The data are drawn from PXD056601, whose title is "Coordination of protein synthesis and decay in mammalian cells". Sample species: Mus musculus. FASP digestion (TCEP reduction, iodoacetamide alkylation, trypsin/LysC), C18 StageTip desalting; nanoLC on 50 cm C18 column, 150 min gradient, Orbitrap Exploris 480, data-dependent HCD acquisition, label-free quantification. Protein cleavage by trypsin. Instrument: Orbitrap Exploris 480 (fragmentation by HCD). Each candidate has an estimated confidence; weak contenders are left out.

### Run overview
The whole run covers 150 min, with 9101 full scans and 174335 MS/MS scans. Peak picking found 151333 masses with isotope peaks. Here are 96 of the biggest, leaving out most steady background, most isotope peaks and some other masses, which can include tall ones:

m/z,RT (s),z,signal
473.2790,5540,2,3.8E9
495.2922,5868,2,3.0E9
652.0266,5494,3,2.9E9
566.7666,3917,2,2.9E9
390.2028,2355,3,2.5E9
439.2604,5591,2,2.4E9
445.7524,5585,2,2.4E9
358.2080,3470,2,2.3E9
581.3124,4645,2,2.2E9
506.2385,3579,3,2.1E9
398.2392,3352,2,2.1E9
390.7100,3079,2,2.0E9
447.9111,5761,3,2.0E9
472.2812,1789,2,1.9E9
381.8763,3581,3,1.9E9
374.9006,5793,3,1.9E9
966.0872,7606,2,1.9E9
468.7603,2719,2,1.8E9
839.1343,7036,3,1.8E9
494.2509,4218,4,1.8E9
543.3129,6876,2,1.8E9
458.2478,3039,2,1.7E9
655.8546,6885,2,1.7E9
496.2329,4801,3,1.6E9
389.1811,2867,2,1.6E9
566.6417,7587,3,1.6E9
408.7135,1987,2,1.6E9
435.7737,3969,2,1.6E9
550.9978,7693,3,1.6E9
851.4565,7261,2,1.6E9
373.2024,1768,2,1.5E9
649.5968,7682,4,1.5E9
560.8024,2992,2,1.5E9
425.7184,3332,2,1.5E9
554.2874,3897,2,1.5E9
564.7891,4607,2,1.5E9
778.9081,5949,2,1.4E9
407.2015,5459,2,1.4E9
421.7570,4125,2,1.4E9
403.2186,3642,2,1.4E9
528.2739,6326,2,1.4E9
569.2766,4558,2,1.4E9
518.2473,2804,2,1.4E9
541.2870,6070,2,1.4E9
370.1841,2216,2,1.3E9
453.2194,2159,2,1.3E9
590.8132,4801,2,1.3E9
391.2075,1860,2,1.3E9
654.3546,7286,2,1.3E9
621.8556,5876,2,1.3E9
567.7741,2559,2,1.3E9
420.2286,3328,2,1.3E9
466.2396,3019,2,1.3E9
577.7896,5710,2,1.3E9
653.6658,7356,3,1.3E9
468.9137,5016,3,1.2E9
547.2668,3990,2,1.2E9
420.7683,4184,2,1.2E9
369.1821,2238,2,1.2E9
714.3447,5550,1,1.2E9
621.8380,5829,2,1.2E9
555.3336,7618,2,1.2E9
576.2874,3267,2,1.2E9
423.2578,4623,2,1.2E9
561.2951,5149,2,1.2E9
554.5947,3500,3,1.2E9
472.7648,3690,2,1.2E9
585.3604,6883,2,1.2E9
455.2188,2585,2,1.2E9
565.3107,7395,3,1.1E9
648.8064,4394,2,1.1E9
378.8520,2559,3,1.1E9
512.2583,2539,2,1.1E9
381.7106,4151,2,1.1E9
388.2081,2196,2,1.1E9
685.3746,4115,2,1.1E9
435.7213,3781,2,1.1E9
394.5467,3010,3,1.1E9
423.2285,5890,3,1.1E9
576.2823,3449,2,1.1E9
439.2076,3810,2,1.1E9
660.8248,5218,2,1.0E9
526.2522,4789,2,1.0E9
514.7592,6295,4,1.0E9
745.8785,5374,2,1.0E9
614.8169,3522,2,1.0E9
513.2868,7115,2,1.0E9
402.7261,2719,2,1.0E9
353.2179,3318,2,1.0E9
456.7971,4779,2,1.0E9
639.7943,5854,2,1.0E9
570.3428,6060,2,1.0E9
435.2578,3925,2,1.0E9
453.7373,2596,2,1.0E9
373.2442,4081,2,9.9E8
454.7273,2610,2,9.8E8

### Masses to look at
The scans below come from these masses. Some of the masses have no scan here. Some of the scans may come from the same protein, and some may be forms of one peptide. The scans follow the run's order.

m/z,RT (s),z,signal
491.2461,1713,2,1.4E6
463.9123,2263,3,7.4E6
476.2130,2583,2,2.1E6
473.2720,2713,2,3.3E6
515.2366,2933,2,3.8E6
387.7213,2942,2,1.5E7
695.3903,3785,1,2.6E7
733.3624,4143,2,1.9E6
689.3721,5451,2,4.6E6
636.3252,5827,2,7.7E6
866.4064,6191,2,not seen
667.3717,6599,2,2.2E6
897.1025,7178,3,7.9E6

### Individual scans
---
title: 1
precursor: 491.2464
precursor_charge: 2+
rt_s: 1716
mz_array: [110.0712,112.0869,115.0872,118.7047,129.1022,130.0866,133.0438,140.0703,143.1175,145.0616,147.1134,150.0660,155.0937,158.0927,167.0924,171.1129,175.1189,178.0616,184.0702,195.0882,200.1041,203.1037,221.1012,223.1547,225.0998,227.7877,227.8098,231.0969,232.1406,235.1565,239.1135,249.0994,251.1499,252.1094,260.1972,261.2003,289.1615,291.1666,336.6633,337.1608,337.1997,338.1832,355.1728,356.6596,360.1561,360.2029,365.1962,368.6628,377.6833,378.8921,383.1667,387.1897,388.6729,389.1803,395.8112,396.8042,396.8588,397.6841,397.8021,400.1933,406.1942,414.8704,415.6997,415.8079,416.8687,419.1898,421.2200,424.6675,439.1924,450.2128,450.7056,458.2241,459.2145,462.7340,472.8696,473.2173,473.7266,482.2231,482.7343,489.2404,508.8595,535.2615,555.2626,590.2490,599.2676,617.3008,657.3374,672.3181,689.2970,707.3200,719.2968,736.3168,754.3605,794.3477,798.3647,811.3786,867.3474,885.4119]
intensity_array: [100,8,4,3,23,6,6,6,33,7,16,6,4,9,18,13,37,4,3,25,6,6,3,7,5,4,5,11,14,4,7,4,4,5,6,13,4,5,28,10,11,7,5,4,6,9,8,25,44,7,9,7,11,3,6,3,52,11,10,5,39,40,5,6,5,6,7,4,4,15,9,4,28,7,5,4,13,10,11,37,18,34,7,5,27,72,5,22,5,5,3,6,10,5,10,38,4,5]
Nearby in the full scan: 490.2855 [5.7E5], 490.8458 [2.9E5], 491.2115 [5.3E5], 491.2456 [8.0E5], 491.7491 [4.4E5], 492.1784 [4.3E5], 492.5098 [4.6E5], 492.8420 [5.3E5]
Proposed peptide: GLGHQEQGR
Certainty: 99%
Fragment assignments:
175.1189	y1+
232.1406	y2+
360.2029	y3+
489.2404	y4+
617.3008	y5+
754.3605	y6+
377.6833	y6++
811.3786	y7+
406.1942	y7++
462.7340	y8++
171.1129	b2+
365.1962	b4+
158.0927	y1-NH3+
794.3477	y7-NH3+
397.6841	y7-NH3++
143.1175	a2+
337.1997	a4+
482.7343	precursor-NH3++
110.0712	Imm-H
112.0869	Imm-R-NH3

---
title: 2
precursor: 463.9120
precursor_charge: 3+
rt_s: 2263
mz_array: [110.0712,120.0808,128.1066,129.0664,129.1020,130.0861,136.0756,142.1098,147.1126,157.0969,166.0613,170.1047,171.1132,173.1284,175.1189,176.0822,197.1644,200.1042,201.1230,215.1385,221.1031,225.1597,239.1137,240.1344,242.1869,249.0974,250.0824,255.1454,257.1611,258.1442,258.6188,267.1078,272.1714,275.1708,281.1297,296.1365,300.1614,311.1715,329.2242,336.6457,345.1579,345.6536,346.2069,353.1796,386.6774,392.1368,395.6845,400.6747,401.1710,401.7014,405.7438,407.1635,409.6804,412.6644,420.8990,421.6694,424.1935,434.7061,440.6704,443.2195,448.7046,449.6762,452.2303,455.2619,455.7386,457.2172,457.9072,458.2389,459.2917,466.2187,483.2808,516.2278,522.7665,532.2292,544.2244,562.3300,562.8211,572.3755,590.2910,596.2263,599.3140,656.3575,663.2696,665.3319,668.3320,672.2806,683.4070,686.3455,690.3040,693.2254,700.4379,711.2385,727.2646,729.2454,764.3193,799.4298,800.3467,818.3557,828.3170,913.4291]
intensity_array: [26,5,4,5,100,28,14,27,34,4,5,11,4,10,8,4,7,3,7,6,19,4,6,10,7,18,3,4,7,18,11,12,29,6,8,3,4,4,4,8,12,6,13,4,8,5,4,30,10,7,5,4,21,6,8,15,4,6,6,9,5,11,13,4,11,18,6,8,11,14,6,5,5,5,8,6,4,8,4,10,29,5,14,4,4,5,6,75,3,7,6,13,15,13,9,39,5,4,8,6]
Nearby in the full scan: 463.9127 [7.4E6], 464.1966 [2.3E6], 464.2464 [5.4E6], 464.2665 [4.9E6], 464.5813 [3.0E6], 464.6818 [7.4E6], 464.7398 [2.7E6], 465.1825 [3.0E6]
Proposed peptide: EHGTHQQLLAQK
Certainty: 99%
Fragment assignments:
147.1126	y1+
275.1708	y2+
346.2069	y3+
459.2917	y4+
572.3755	y5+
700.4379	y6+
483.2808	y8++
420.8990	y11+++
267.1078	b2+
690.3040	b6+
345.6536	b6++
818.3557	b7+
409.6804	b7++
466.2187	b8++
522.7665	b9++
129.1020	y1-H2O+
130.0861	y1-NH3+
257.1611	y2-H2O+
258.1442	y2-NH3+
683.4070	y6-NH3+
249.0974	b2-H2O+
407.1635	b4-H2O+
544.2244	b5-H2O+
672.2806	b6-H2O+
336.6457	b6-H2O++
800.3467	b7-H2O+
400.6747	b7-H2O++
401.1710	b7-NH3++
913.4291	b8-H2O+
457.2172	b8-H2O++
239.1137	a2+
296.1365	a3+
457.9072	precursor-H2O+++
458.2389	precursor-NH3+++
424.1935	GTHQ internal
110.0712	Imm-H

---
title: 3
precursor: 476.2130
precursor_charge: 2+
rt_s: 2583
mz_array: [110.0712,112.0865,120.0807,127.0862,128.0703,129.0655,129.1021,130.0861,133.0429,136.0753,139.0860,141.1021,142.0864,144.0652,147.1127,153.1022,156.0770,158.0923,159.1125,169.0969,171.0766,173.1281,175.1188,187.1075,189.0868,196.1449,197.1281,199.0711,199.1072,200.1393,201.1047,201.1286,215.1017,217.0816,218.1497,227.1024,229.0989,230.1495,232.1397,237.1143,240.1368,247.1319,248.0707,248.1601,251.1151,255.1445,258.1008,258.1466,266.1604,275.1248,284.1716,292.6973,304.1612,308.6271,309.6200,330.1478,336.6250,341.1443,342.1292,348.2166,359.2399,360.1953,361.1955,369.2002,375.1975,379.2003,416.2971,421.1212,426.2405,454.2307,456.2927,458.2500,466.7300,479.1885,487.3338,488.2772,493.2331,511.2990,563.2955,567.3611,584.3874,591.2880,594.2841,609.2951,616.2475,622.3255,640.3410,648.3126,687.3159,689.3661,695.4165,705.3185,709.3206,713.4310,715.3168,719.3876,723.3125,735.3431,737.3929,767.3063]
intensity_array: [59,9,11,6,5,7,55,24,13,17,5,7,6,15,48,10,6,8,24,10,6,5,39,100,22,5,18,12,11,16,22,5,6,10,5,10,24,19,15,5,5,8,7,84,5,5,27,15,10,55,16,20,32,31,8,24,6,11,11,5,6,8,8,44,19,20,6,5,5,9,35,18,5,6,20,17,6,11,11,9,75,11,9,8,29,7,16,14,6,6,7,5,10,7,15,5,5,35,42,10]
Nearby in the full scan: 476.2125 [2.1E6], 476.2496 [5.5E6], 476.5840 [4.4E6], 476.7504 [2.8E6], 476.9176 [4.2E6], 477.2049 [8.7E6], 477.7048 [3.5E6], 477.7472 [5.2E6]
Proposed peptide: DTSC[Carbamidomethyl]LAER
Certainty: 90%
Fragment assignments:
175.1188	y1+
304.1612	y2+
375.1975	y3+
488.2772	y4+
648.3126	y5+
735.3431	y6+
217.0816	b2+
158.0923	y1-NH3+
199.0711	b2-H2O+
189.0868	a2+
112.0865	Imm-R-NH3
133.0429	Imm-C(cam)

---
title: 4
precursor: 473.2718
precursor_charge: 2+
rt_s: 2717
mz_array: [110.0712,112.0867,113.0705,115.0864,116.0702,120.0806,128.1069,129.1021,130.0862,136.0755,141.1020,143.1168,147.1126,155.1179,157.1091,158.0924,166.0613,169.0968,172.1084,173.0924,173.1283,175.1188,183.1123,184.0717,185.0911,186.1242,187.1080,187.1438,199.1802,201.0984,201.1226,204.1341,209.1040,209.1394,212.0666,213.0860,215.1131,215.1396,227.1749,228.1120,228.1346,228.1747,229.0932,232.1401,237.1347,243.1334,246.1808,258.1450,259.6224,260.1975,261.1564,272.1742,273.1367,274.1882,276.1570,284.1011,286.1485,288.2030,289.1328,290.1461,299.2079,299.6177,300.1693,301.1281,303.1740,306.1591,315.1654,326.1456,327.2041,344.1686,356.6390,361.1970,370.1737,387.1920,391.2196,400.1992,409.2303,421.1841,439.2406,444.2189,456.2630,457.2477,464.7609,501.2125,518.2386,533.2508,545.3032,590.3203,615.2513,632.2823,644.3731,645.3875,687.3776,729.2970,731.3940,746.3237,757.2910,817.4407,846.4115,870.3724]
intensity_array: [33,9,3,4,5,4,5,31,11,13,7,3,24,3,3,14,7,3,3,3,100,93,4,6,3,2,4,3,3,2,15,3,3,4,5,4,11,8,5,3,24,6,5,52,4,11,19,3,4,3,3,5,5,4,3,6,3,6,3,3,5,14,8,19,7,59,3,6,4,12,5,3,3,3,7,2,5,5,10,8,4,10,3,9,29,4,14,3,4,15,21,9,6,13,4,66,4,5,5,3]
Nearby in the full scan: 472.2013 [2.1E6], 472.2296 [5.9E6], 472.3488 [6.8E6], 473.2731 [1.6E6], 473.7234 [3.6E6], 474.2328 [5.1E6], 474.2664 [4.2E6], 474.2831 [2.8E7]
Proposed peptide: KGDIASLGGK
Certainty: 90%
Fragment assignments:
147.1126	y1+
204.1341	y2+
261.1564	y3+
645.3875	y7+
817.4407	y9+
409.2303	y9++
186.1242	b2+
129.1021	y1-H2O+
130.0862	y1-NH3+
187.1080	y2-NH3+
258.1450	y6-NH3++
169.0968	b2-NH3+
391.2196	b9-H2O++
464.7609	precursor-NH3++
Apparently also in the isolation window: SINNPDMR, charge 2, m/z 473.72; its peaks: y1+ 175.1188, b2+ 201.1226, y2+ 306.1591, b3+ 315.1654, y3+ 421.1841, y4+ 518.2386, y5+ 632.2823, y6+ 746.3237

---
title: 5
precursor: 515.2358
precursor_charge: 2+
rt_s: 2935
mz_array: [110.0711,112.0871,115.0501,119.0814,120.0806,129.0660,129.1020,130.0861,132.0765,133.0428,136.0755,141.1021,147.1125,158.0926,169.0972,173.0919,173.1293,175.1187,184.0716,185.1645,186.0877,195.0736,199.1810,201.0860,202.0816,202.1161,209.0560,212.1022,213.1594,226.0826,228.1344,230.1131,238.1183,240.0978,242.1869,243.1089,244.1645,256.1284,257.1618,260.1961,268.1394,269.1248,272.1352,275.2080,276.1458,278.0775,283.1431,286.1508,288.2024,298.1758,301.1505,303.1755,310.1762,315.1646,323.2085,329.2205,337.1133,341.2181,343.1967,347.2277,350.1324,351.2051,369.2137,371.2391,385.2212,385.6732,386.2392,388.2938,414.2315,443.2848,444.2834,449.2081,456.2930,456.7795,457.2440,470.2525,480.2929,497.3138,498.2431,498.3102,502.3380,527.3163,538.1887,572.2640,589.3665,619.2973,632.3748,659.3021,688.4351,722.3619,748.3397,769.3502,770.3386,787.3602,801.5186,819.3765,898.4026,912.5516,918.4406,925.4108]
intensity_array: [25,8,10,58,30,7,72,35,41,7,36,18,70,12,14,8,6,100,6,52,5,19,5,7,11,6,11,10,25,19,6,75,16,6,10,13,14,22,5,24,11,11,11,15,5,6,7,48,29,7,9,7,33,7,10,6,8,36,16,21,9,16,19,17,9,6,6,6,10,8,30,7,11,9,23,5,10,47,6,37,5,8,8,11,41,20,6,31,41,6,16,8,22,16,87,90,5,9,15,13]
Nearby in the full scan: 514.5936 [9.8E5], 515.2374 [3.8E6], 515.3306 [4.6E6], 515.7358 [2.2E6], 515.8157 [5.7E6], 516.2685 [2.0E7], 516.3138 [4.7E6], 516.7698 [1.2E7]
Proposed peptide: NQQSDFYK
Certainty: 99%
Fragment assignments:
147.1125	y1+
310.1762	y2+
457.2440	y3+
659.3021	y5+
787.3602	y6+
243.1089	b2+
129.1020	y1-H2O+
130.0861	y1-NH3+
769.3502	y6-H2O+
770.3386	y6-NH3+
385.6732	y6-NH3++
449.2081	y7-H2O++
226.0826	b2-NH3+
120.0806	Imm-F
136.0755	Imm-Y

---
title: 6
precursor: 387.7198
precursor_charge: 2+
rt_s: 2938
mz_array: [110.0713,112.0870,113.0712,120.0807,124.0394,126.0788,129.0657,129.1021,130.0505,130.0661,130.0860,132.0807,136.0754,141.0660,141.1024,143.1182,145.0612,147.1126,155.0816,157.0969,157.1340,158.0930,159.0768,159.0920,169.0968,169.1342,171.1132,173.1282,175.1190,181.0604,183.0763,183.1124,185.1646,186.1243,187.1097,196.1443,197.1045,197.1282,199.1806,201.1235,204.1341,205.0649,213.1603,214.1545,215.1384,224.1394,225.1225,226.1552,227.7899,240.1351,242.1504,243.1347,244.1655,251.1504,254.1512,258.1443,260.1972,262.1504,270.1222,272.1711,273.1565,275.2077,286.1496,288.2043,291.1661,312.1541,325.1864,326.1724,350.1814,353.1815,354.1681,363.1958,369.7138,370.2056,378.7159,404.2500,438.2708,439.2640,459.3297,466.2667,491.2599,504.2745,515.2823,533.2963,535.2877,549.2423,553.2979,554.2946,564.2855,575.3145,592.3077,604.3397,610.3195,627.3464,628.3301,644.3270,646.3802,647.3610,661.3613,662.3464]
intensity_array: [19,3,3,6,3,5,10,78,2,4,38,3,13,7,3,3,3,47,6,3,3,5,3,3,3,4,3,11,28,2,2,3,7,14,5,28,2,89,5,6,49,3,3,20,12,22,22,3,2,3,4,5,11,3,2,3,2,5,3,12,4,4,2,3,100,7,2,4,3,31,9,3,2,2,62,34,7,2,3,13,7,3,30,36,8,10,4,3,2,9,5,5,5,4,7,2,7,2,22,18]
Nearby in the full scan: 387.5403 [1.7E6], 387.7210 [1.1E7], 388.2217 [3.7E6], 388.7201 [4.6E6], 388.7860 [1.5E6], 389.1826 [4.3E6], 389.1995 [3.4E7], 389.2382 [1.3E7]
Proposed peptide: QLEISGK
Certainty: 99%
Fragment assignments:
147.1126	y1+
204.1341	y2+
291.1661	y3+
404.2500	y4+
533.2963	y5+
646.3802	y6+
242.1504	b2+
628.3301	b6+
129.1021	y1-H2O+
130.0860	y1-NH3+
186.1243	y2-H2O+
187.1097	y2-NH3+
273.1565	y3-H2O+
515.2823	y5-H2O+
258.1443	y5-H2O++
224.1394	b2-H2O+
225.1225	b2-NH3+
353.1815	b3-H2O+
354.1681	b3-NH3+
466.2667	b4-H2O+
553.2979	b5-H2O+
610.3195	b6-H2O+
214.1545	a2+
378.7159	precursor-H2O++
145.0612	SG internal
173.1282	IS-CO internal
183.1124	IS-H2O internal
201.1235	IS internal
215.1384	LE-CO internal
243.1347	LE internal

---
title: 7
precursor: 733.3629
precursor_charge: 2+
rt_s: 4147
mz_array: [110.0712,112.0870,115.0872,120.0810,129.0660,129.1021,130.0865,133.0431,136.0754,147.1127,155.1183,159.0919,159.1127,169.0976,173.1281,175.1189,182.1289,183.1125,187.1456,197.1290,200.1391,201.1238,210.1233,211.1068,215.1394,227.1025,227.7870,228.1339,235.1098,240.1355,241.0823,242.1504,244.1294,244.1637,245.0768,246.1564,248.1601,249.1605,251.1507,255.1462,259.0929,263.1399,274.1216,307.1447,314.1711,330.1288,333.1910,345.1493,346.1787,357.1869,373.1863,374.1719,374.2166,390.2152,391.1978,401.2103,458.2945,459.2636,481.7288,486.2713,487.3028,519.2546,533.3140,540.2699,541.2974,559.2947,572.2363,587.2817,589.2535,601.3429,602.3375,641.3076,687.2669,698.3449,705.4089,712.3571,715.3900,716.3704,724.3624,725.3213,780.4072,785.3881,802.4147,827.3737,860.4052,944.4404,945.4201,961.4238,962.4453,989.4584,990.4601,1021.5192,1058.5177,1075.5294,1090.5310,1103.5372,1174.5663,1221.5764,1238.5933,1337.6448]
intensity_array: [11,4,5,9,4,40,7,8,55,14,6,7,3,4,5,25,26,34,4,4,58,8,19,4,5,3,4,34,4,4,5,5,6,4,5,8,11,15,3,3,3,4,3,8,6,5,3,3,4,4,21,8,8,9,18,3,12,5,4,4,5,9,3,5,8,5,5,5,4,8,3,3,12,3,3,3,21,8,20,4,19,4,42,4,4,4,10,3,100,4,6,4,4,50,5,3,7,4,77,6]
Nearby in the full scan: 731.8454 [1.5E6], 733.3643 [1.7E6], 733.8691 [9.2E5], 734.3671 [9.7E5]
Proposed peptide: QVYIC[Carbamidomethyl]SNNIQAR
Certainty: 99%
Fragment assignments:
175.1189	y1+
246.1564	y2+
374.2166	y3+
487.3028	y4+
601.3429	y5+
715.3900	y6+
802.4147	y7+
962.4453	y8+
481.7288	y8++
1075.5294	y9+
1238.5933	y10+
228.1339	b2+
391.1978	b3+
357.1869	y3-NH3+
785.3881	y7-NH3+
944.4404	y8-H2O+
945.4201	y8-NH3+
1058.5177	y9-NH3+
1221.5764	y10-NH3+
210.1233	b2-H2O+
211.1068	b2-NH3+
373.1863	b3-H2O+
374.1719	b3-NH3+
486.2713	b4-H2O+
961.4238	b8-H2O+
200.1391	a2+
724.3624	precursor-H2O++
242.1504	IQ internal
263.1399	VY internal
274.1216	IC[Carbamidomethyl] internal
112.0870	Imm-R-NH3
133.0431	Imm-C(cam)
136.0754	Imm-Y

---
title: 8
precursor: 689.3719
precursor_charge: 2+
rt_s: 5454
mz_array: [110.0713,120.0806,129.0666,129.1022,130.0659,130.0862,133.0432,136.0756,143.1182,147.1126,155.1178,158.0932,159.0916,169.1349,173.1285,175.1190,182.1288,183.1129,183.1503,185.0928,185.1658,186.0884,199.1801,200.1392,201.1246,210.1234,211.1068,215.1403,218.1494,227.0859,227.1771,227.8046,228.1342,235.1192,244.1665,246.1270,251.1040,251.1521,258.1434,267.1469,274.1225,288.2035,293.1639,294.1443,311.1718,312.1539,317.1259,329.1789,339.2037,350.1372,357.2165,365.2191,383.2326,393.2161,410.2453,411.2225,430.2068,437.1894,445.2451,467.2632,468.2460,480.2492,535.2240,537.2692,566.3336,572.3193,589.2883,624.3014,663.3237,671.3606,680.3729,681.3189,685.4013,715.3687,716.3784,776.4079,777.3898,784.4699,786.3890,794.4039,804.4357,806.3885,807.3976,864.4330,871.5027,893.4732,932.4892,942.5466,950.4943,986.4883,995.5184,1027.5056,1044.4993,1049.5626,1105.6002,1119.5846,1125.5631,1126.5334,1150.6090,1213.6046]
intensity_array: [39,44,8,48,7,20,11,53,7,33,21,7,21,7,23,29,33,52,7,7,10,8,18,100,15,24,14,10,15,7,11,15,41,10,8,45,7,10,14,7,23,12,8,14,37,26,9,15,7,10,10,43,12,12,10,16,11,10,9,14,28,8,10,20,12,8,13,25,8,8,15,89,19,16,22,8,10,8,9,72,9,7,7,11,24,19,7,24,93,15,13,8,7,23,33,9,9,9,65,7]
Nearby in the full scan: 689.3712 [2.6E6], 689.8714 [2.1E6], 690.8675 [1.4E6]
Proposed peptide: QVTVGVIGSGDFAK
Certainty: 99%
Fragment assignments:
147.1126	y1+
218.1494	y2+
365.2191	y3+
480.2492	y4+
537.2692	y5+
624.3014	y6+
681.3189	y7+
794.4039	y8+
893.4732	y9+
950.4943	y10+
1049.5626	y11+
1150.6090	y12+
228.1342	b2+
329.1789	b3+
129.1022	y1-H2O+
130.0862	y1-NH3+
201.1246	y2-NH3+
932.4892	y10-H2O+
210.1234	b2-H2O+
211.1068	b2-NH3+
311.1718	b3-H2O+
312.1539	b3-NH3+
411.2225	b4-NH3+
467.2632	b5-H2O+
468.2460	b5-NH3+
566.3336	b6-H2O+
995.5184	b11-H2O+
200.1392	a2+
680.3729	precursor-H2O++
258.1434	TVG internal
120.0806	Imm-F
Apparently also in the isolation window: C[Carbamidomethyl]LYASVLTAQPR, charge 2, m/z 689.86; its peaks: y1+ 175.1190, b2+ 274.1225, y5+ 572.3193, y6+ 685.4013, y7+ 784.4699, y8+ 871.5027, y10+ 1105.6002

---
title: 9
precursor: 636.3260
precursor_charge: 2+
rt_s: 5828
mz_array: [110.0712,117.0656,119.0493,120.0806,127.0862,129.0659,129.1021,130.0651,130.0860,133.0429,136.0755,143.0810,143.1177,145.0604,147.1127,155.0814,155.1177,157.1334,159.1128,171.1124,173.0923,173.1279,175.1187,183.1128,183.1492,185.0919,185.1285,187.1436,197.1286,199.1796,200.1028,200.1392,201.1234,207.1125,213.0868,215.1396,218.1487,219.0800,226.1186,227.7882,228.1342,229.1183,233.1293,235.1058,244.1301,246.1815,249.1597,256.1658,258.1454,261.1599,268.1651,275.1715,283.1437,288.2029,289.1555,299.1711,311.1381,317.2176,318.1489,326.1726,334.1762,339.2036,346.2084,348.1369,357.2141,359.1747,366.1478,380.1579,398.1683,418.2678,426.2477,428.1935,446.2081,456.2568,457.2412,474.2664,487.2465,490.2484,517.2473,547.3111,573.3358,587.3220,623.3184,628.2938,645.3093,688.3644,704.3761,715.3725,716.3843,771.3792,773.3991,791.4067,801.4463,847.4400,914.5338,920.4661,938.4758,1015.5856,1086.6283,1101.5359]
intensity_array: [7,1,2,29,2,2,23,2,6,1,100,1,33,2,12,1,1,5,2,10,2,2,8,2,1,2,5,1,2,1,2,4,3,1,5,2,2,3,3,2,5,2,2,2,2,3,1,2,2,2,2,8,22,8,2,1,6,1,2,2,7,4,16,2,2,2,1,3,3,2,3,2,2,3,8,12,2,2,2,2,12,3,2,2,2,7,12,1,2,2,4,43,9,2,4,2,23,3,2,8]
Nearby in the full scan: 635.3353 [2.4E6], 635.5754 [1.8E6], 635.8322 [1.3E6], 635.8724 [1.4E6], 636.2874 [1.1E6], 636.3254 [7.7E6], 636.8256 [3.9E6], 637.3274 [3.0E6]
Proposed peptide: GIYFSMVQAGAK
Certainty: 99%
Fragment assignments:
147.1127	y1+
218.1487	y2+
275.1715	y3+
346.2084	y4+
474.2664	y5+
573.3358	y6+
704.3761	y7+
791.4067	y8+
938.4758	y9+
1101.5359	y10+
171.1124	b2+
334.1762	b3+
129.1021	y1-H2O+
130.0860	y1-NH3+
200.1392	y2-H2O+
201.1234	y2-NH3+
258.1454	y3-NH3+
457.2412	y5-NH3+
773.3991	y8-H2O+
920.4661	y9-H2O+
143.1177	a2+
129.0659	AG internal
200.1028	QA internal
207.1125	FS-CO internal
219.0800	SM internal
228.1342	VQ internal
235.1058	FS internal
283.1437	YF-CO internal
299.1711	VQA internal
311.1381	YF internal
318.1489	SMV internal
348.1369	FSM-H2O internal
359.1747	MVQ internal
366.1478	FSM internal
380.1579	YFS-H2O internal
398.1683	YFS internal
446.2081	SMVQ internal
120.0806	Imm-F
136.0755	Imm-Y
Apparently also in the isolation window: IAATILTSPDLR, charge 2, m/z 635.87; its peaks: y1+ 175.1187, b2+ 185.1285, b3+ 256.1658, y2+ 288.2029, b4+ 357.2141, y6+ 688.3644, y7+ 801.4463, y8+ 914.5338

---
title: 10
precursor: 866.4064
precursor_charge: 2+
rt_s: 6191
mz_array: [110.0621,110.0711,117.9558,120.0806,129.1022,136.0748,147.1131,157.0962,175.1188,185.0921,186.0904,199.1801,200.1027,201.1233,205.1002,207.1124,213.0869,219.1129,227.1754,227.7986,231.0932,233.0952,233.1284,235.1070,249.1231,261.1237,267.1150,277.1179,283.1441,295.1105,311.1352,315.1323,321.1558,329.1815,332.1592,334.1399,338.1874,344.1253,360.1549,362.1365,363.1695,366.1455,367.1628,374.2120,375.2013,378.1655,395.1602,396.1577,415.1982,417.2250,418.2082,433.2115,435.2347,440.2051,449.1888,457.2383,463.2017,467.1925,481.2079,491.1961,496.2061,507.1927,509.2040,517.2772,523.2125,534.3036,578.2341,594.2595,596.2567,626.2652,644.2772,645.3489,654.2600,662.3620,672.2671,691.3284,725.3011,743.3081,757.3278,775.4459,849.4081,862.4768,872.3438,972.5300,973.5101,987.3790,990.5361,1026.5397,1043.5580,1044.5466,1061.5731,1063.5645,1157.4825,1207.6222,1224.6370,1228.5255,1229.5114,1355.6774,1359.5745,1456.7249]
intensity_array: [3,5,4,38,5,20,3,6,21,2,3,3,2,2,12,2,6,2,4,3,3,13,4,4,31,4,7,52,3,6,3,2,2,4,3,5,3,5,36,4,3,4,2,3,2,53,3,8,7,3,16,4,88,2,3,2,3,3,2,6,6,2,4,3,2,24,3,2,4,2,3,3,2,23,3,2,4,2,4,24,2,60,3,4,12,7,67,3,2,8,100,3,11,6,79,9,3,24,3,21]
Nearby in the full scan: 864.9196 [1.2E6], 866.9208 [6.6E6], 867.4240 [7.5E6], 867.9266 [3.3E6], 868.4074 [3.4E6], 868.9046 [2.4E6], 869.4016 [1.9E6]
Proposed peptide: no peptide assigned

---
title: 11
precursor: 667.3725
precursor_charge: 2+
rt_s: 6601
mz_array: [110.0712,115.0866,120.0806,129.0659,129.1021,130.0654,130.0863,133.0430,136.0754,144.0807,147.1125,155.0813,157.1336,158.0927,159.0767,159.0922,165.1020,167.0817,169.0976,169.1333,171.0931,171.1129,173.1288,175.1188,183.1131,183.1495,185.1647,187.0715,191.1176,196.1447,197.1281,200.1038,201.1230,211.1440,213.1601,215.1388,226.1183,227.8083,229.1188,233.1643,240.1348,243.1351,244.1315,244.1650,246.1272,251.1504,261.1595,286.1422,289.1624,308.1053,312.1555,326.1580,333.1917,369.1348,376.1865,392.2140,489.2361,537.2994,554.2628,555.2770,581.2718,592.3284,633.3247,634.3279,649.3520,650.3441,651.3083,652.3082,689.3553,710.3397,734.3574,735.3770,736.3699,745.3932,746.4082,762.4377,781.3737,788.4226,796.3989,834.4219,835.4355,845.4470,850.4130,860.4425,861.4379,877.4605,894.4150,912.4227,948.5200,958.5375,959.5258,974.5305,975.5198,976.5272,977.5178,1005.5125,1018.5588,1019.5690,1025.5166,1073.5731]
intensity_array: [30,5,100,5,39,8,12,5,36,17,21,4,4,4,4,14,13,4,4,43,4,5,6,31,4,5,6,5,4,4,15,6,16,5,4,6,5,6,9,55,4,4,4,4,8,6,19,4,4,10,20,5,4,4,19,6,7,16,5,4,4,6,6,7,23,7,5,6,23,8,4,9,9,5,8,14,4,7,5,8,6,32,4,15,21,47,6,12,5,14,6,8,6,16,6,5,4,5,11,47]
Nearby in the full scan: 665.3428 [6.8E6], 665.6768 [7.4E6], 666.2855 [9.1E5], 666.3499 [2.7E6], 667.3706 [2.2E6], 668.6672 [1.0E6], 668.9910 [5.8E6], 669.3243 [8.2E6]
Proposed peptide: FIPVDLGSLSSAK
Certainty: 99%
Fragment assignments:
147.1125	y1+
392.2140	y4+
592.3284	y6+
649.3520	y7+
762.4377	y8+
877.4605	y9+
976.5272	y10+
1073.5731	y11+
537.2994	y11++
261.1595	b2+
129.1021	y1-H2O+
130.0863	y1-NH3+
201.1230	y2-NH3+
860.4425	y9-NH3+
233.1643	a2+
312.1555	PVD internal
120.0806	Imm-F

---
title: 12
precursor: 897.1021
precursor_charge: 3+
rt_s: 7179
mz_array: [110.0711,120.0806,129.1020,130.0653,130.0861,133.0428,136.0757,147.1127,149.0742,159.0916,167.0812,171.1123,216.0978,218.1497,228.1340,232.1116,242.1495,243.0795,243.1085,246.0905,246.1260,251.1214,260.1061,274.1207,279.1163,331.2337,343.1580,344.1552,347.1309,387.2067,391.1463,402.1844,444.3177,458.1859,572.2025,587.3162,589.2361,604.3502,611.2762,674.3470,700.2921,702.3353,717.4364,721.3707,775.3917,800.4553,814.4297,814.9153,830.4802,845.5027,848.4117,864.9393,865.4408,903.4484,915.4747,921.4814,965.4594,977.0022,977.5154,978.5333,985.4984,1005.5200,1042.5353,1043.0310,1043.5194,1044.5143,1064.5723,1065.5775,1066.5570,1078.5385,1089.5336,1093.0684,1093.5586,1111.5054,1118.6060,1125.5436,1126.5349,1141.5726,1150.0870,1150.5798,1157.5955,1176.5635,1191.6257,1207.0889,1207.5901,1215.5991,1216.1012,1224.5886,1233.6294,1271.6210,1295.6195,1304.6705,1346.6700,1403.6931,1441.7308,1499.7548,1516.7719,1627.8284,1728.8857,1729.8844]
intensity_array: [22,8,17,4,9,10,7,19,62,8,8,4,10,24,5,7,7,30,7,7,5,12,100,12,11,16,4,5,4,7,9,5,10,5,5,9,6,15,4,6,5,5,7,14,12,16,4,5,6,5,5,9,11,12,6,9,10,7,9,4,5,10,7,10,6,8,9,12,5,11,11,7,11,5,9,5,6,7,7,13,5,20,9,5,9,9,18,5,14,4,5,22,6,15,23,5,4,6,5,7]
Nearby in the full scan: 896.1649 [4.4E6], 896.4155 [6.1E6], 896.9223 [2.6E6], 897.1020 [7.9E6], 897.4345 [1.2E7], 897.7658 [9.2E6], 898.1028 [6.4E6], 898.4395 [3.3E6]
Proposed peptide: MQMNTNQLTSVHADLC[Carbamidomethyl]QLC[Carbamidomethyl]LLAK
Certainty: 99%
Fragment assignments:
147.1127	y1+
218.1497	y2+
331.2337	y3+
444.3177	y4+
604.3502	y5+
717.4364	y6+
1005.5200	y8+
1118.6060	y9+
1233.6294	y10+
1304.6705	y11+
1441.7308	y12+
721.3707	y12++
1627.8284	y14+
1728.8857	y15+
864.9393	y15++
921.4814	y16++
1042.5353	y18++
1093.0684	y19++
1150.0870	y20++
1215.5991	y21++
260.1061	b2+
391.1463	b3+
129.1020	y1-H2O+
130.0861	y1-NH3+
587.3162	y5-NH3+
977.0022	y17-NH3++
1141.5726	y20-NH3++
1207.0889	y21-NH3++
243.0795	b2-NH3+
232.1116	a2+
216.0978	NT internal
242.1495	QL internal
243.1085	NQ internal
246.0905	MN internal
246.1260	LC[Carbamidomethyl]-CO internal
274.1207	LC[Carbamidomethyl] internal
344.1552	TNQ internal
387.2067	LC[Carbamidomethyl]L internal
110.0711	Imm-H
133.0428	Imm-C(cam)
865.4408	y15++ 13C
1043.0310	y18++ 13C
1150.5798	y20++ 13C
1207.5901	y21-NH3++ 13C
1216.1012	y21++ 13C
1729.8844	y15+ 13C
Apparently also in the isolation window: MFIGGLSWQTSPDSLR, charge 2, m/z 897.94; its peaks: b2+ 279.1163, y6+ 674.3470, y7+ 775.3917, y8+ 903.4484, y9+ 1089.5336, y10+ 1176.5635, y12+ 1346.6700, y13+ 1403.6931, y14+ 1516.7719

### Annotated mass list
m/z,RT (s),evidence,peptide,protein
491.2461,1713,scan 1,GLGHQEQGR,gag
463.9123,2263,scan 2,EHGTHQQLLAQK,Abcb1b (or a close relative)
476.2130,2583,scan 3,DTSC[Carbamidomethyl]LAER,Cnpy3
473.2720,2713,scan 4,KGDIASLGGK,Cnpy3
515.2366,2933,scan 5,NQQSDFYK,Steap2
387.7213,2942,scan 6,QLEISGK,Abcb1b (or a close relative)
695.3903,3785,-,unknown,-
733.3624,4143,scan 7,QVYIC[Carbamidomethyl]SNNIQAR,Steap2
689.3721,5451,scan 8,QVTVGVIGSGDFAK,Steap2
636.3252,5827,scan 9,GIYFSMVQAGAK,Abcb1b
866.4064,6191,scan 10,unknown,-
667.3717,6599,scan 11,FIPVDLGSLSSAK,Steap2
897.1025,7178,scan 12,MQMNTNQLTSVHADLC[Carbamidomethyl]QLC[Carbamidomethyl]LLAK,Cops3

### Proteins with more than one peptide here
- Scans 2, 6 and 9: 3 peptides of ATP-dependent translocase ABCB1 (Abcb1b, P06795). These scans cover residues 887-893 and 1251-1274 of its 1276 residues. 2 of the peptides could also come from a close relative.
- Scans 3 and 4: 2 peptides of Protein canopy homolog 3 (Cnpy3, Q9DAU1). These scans cover residues 203-210 and 215-224 of its 276 residues.
- Scans 5, 7, 8 and 11: 4 peptides of Metalloreductase STEAP2 (Steap2, Q8BWB6). These scans cover residues 29-42, 163-174, 186-198 and 241-248 of its 489 residues.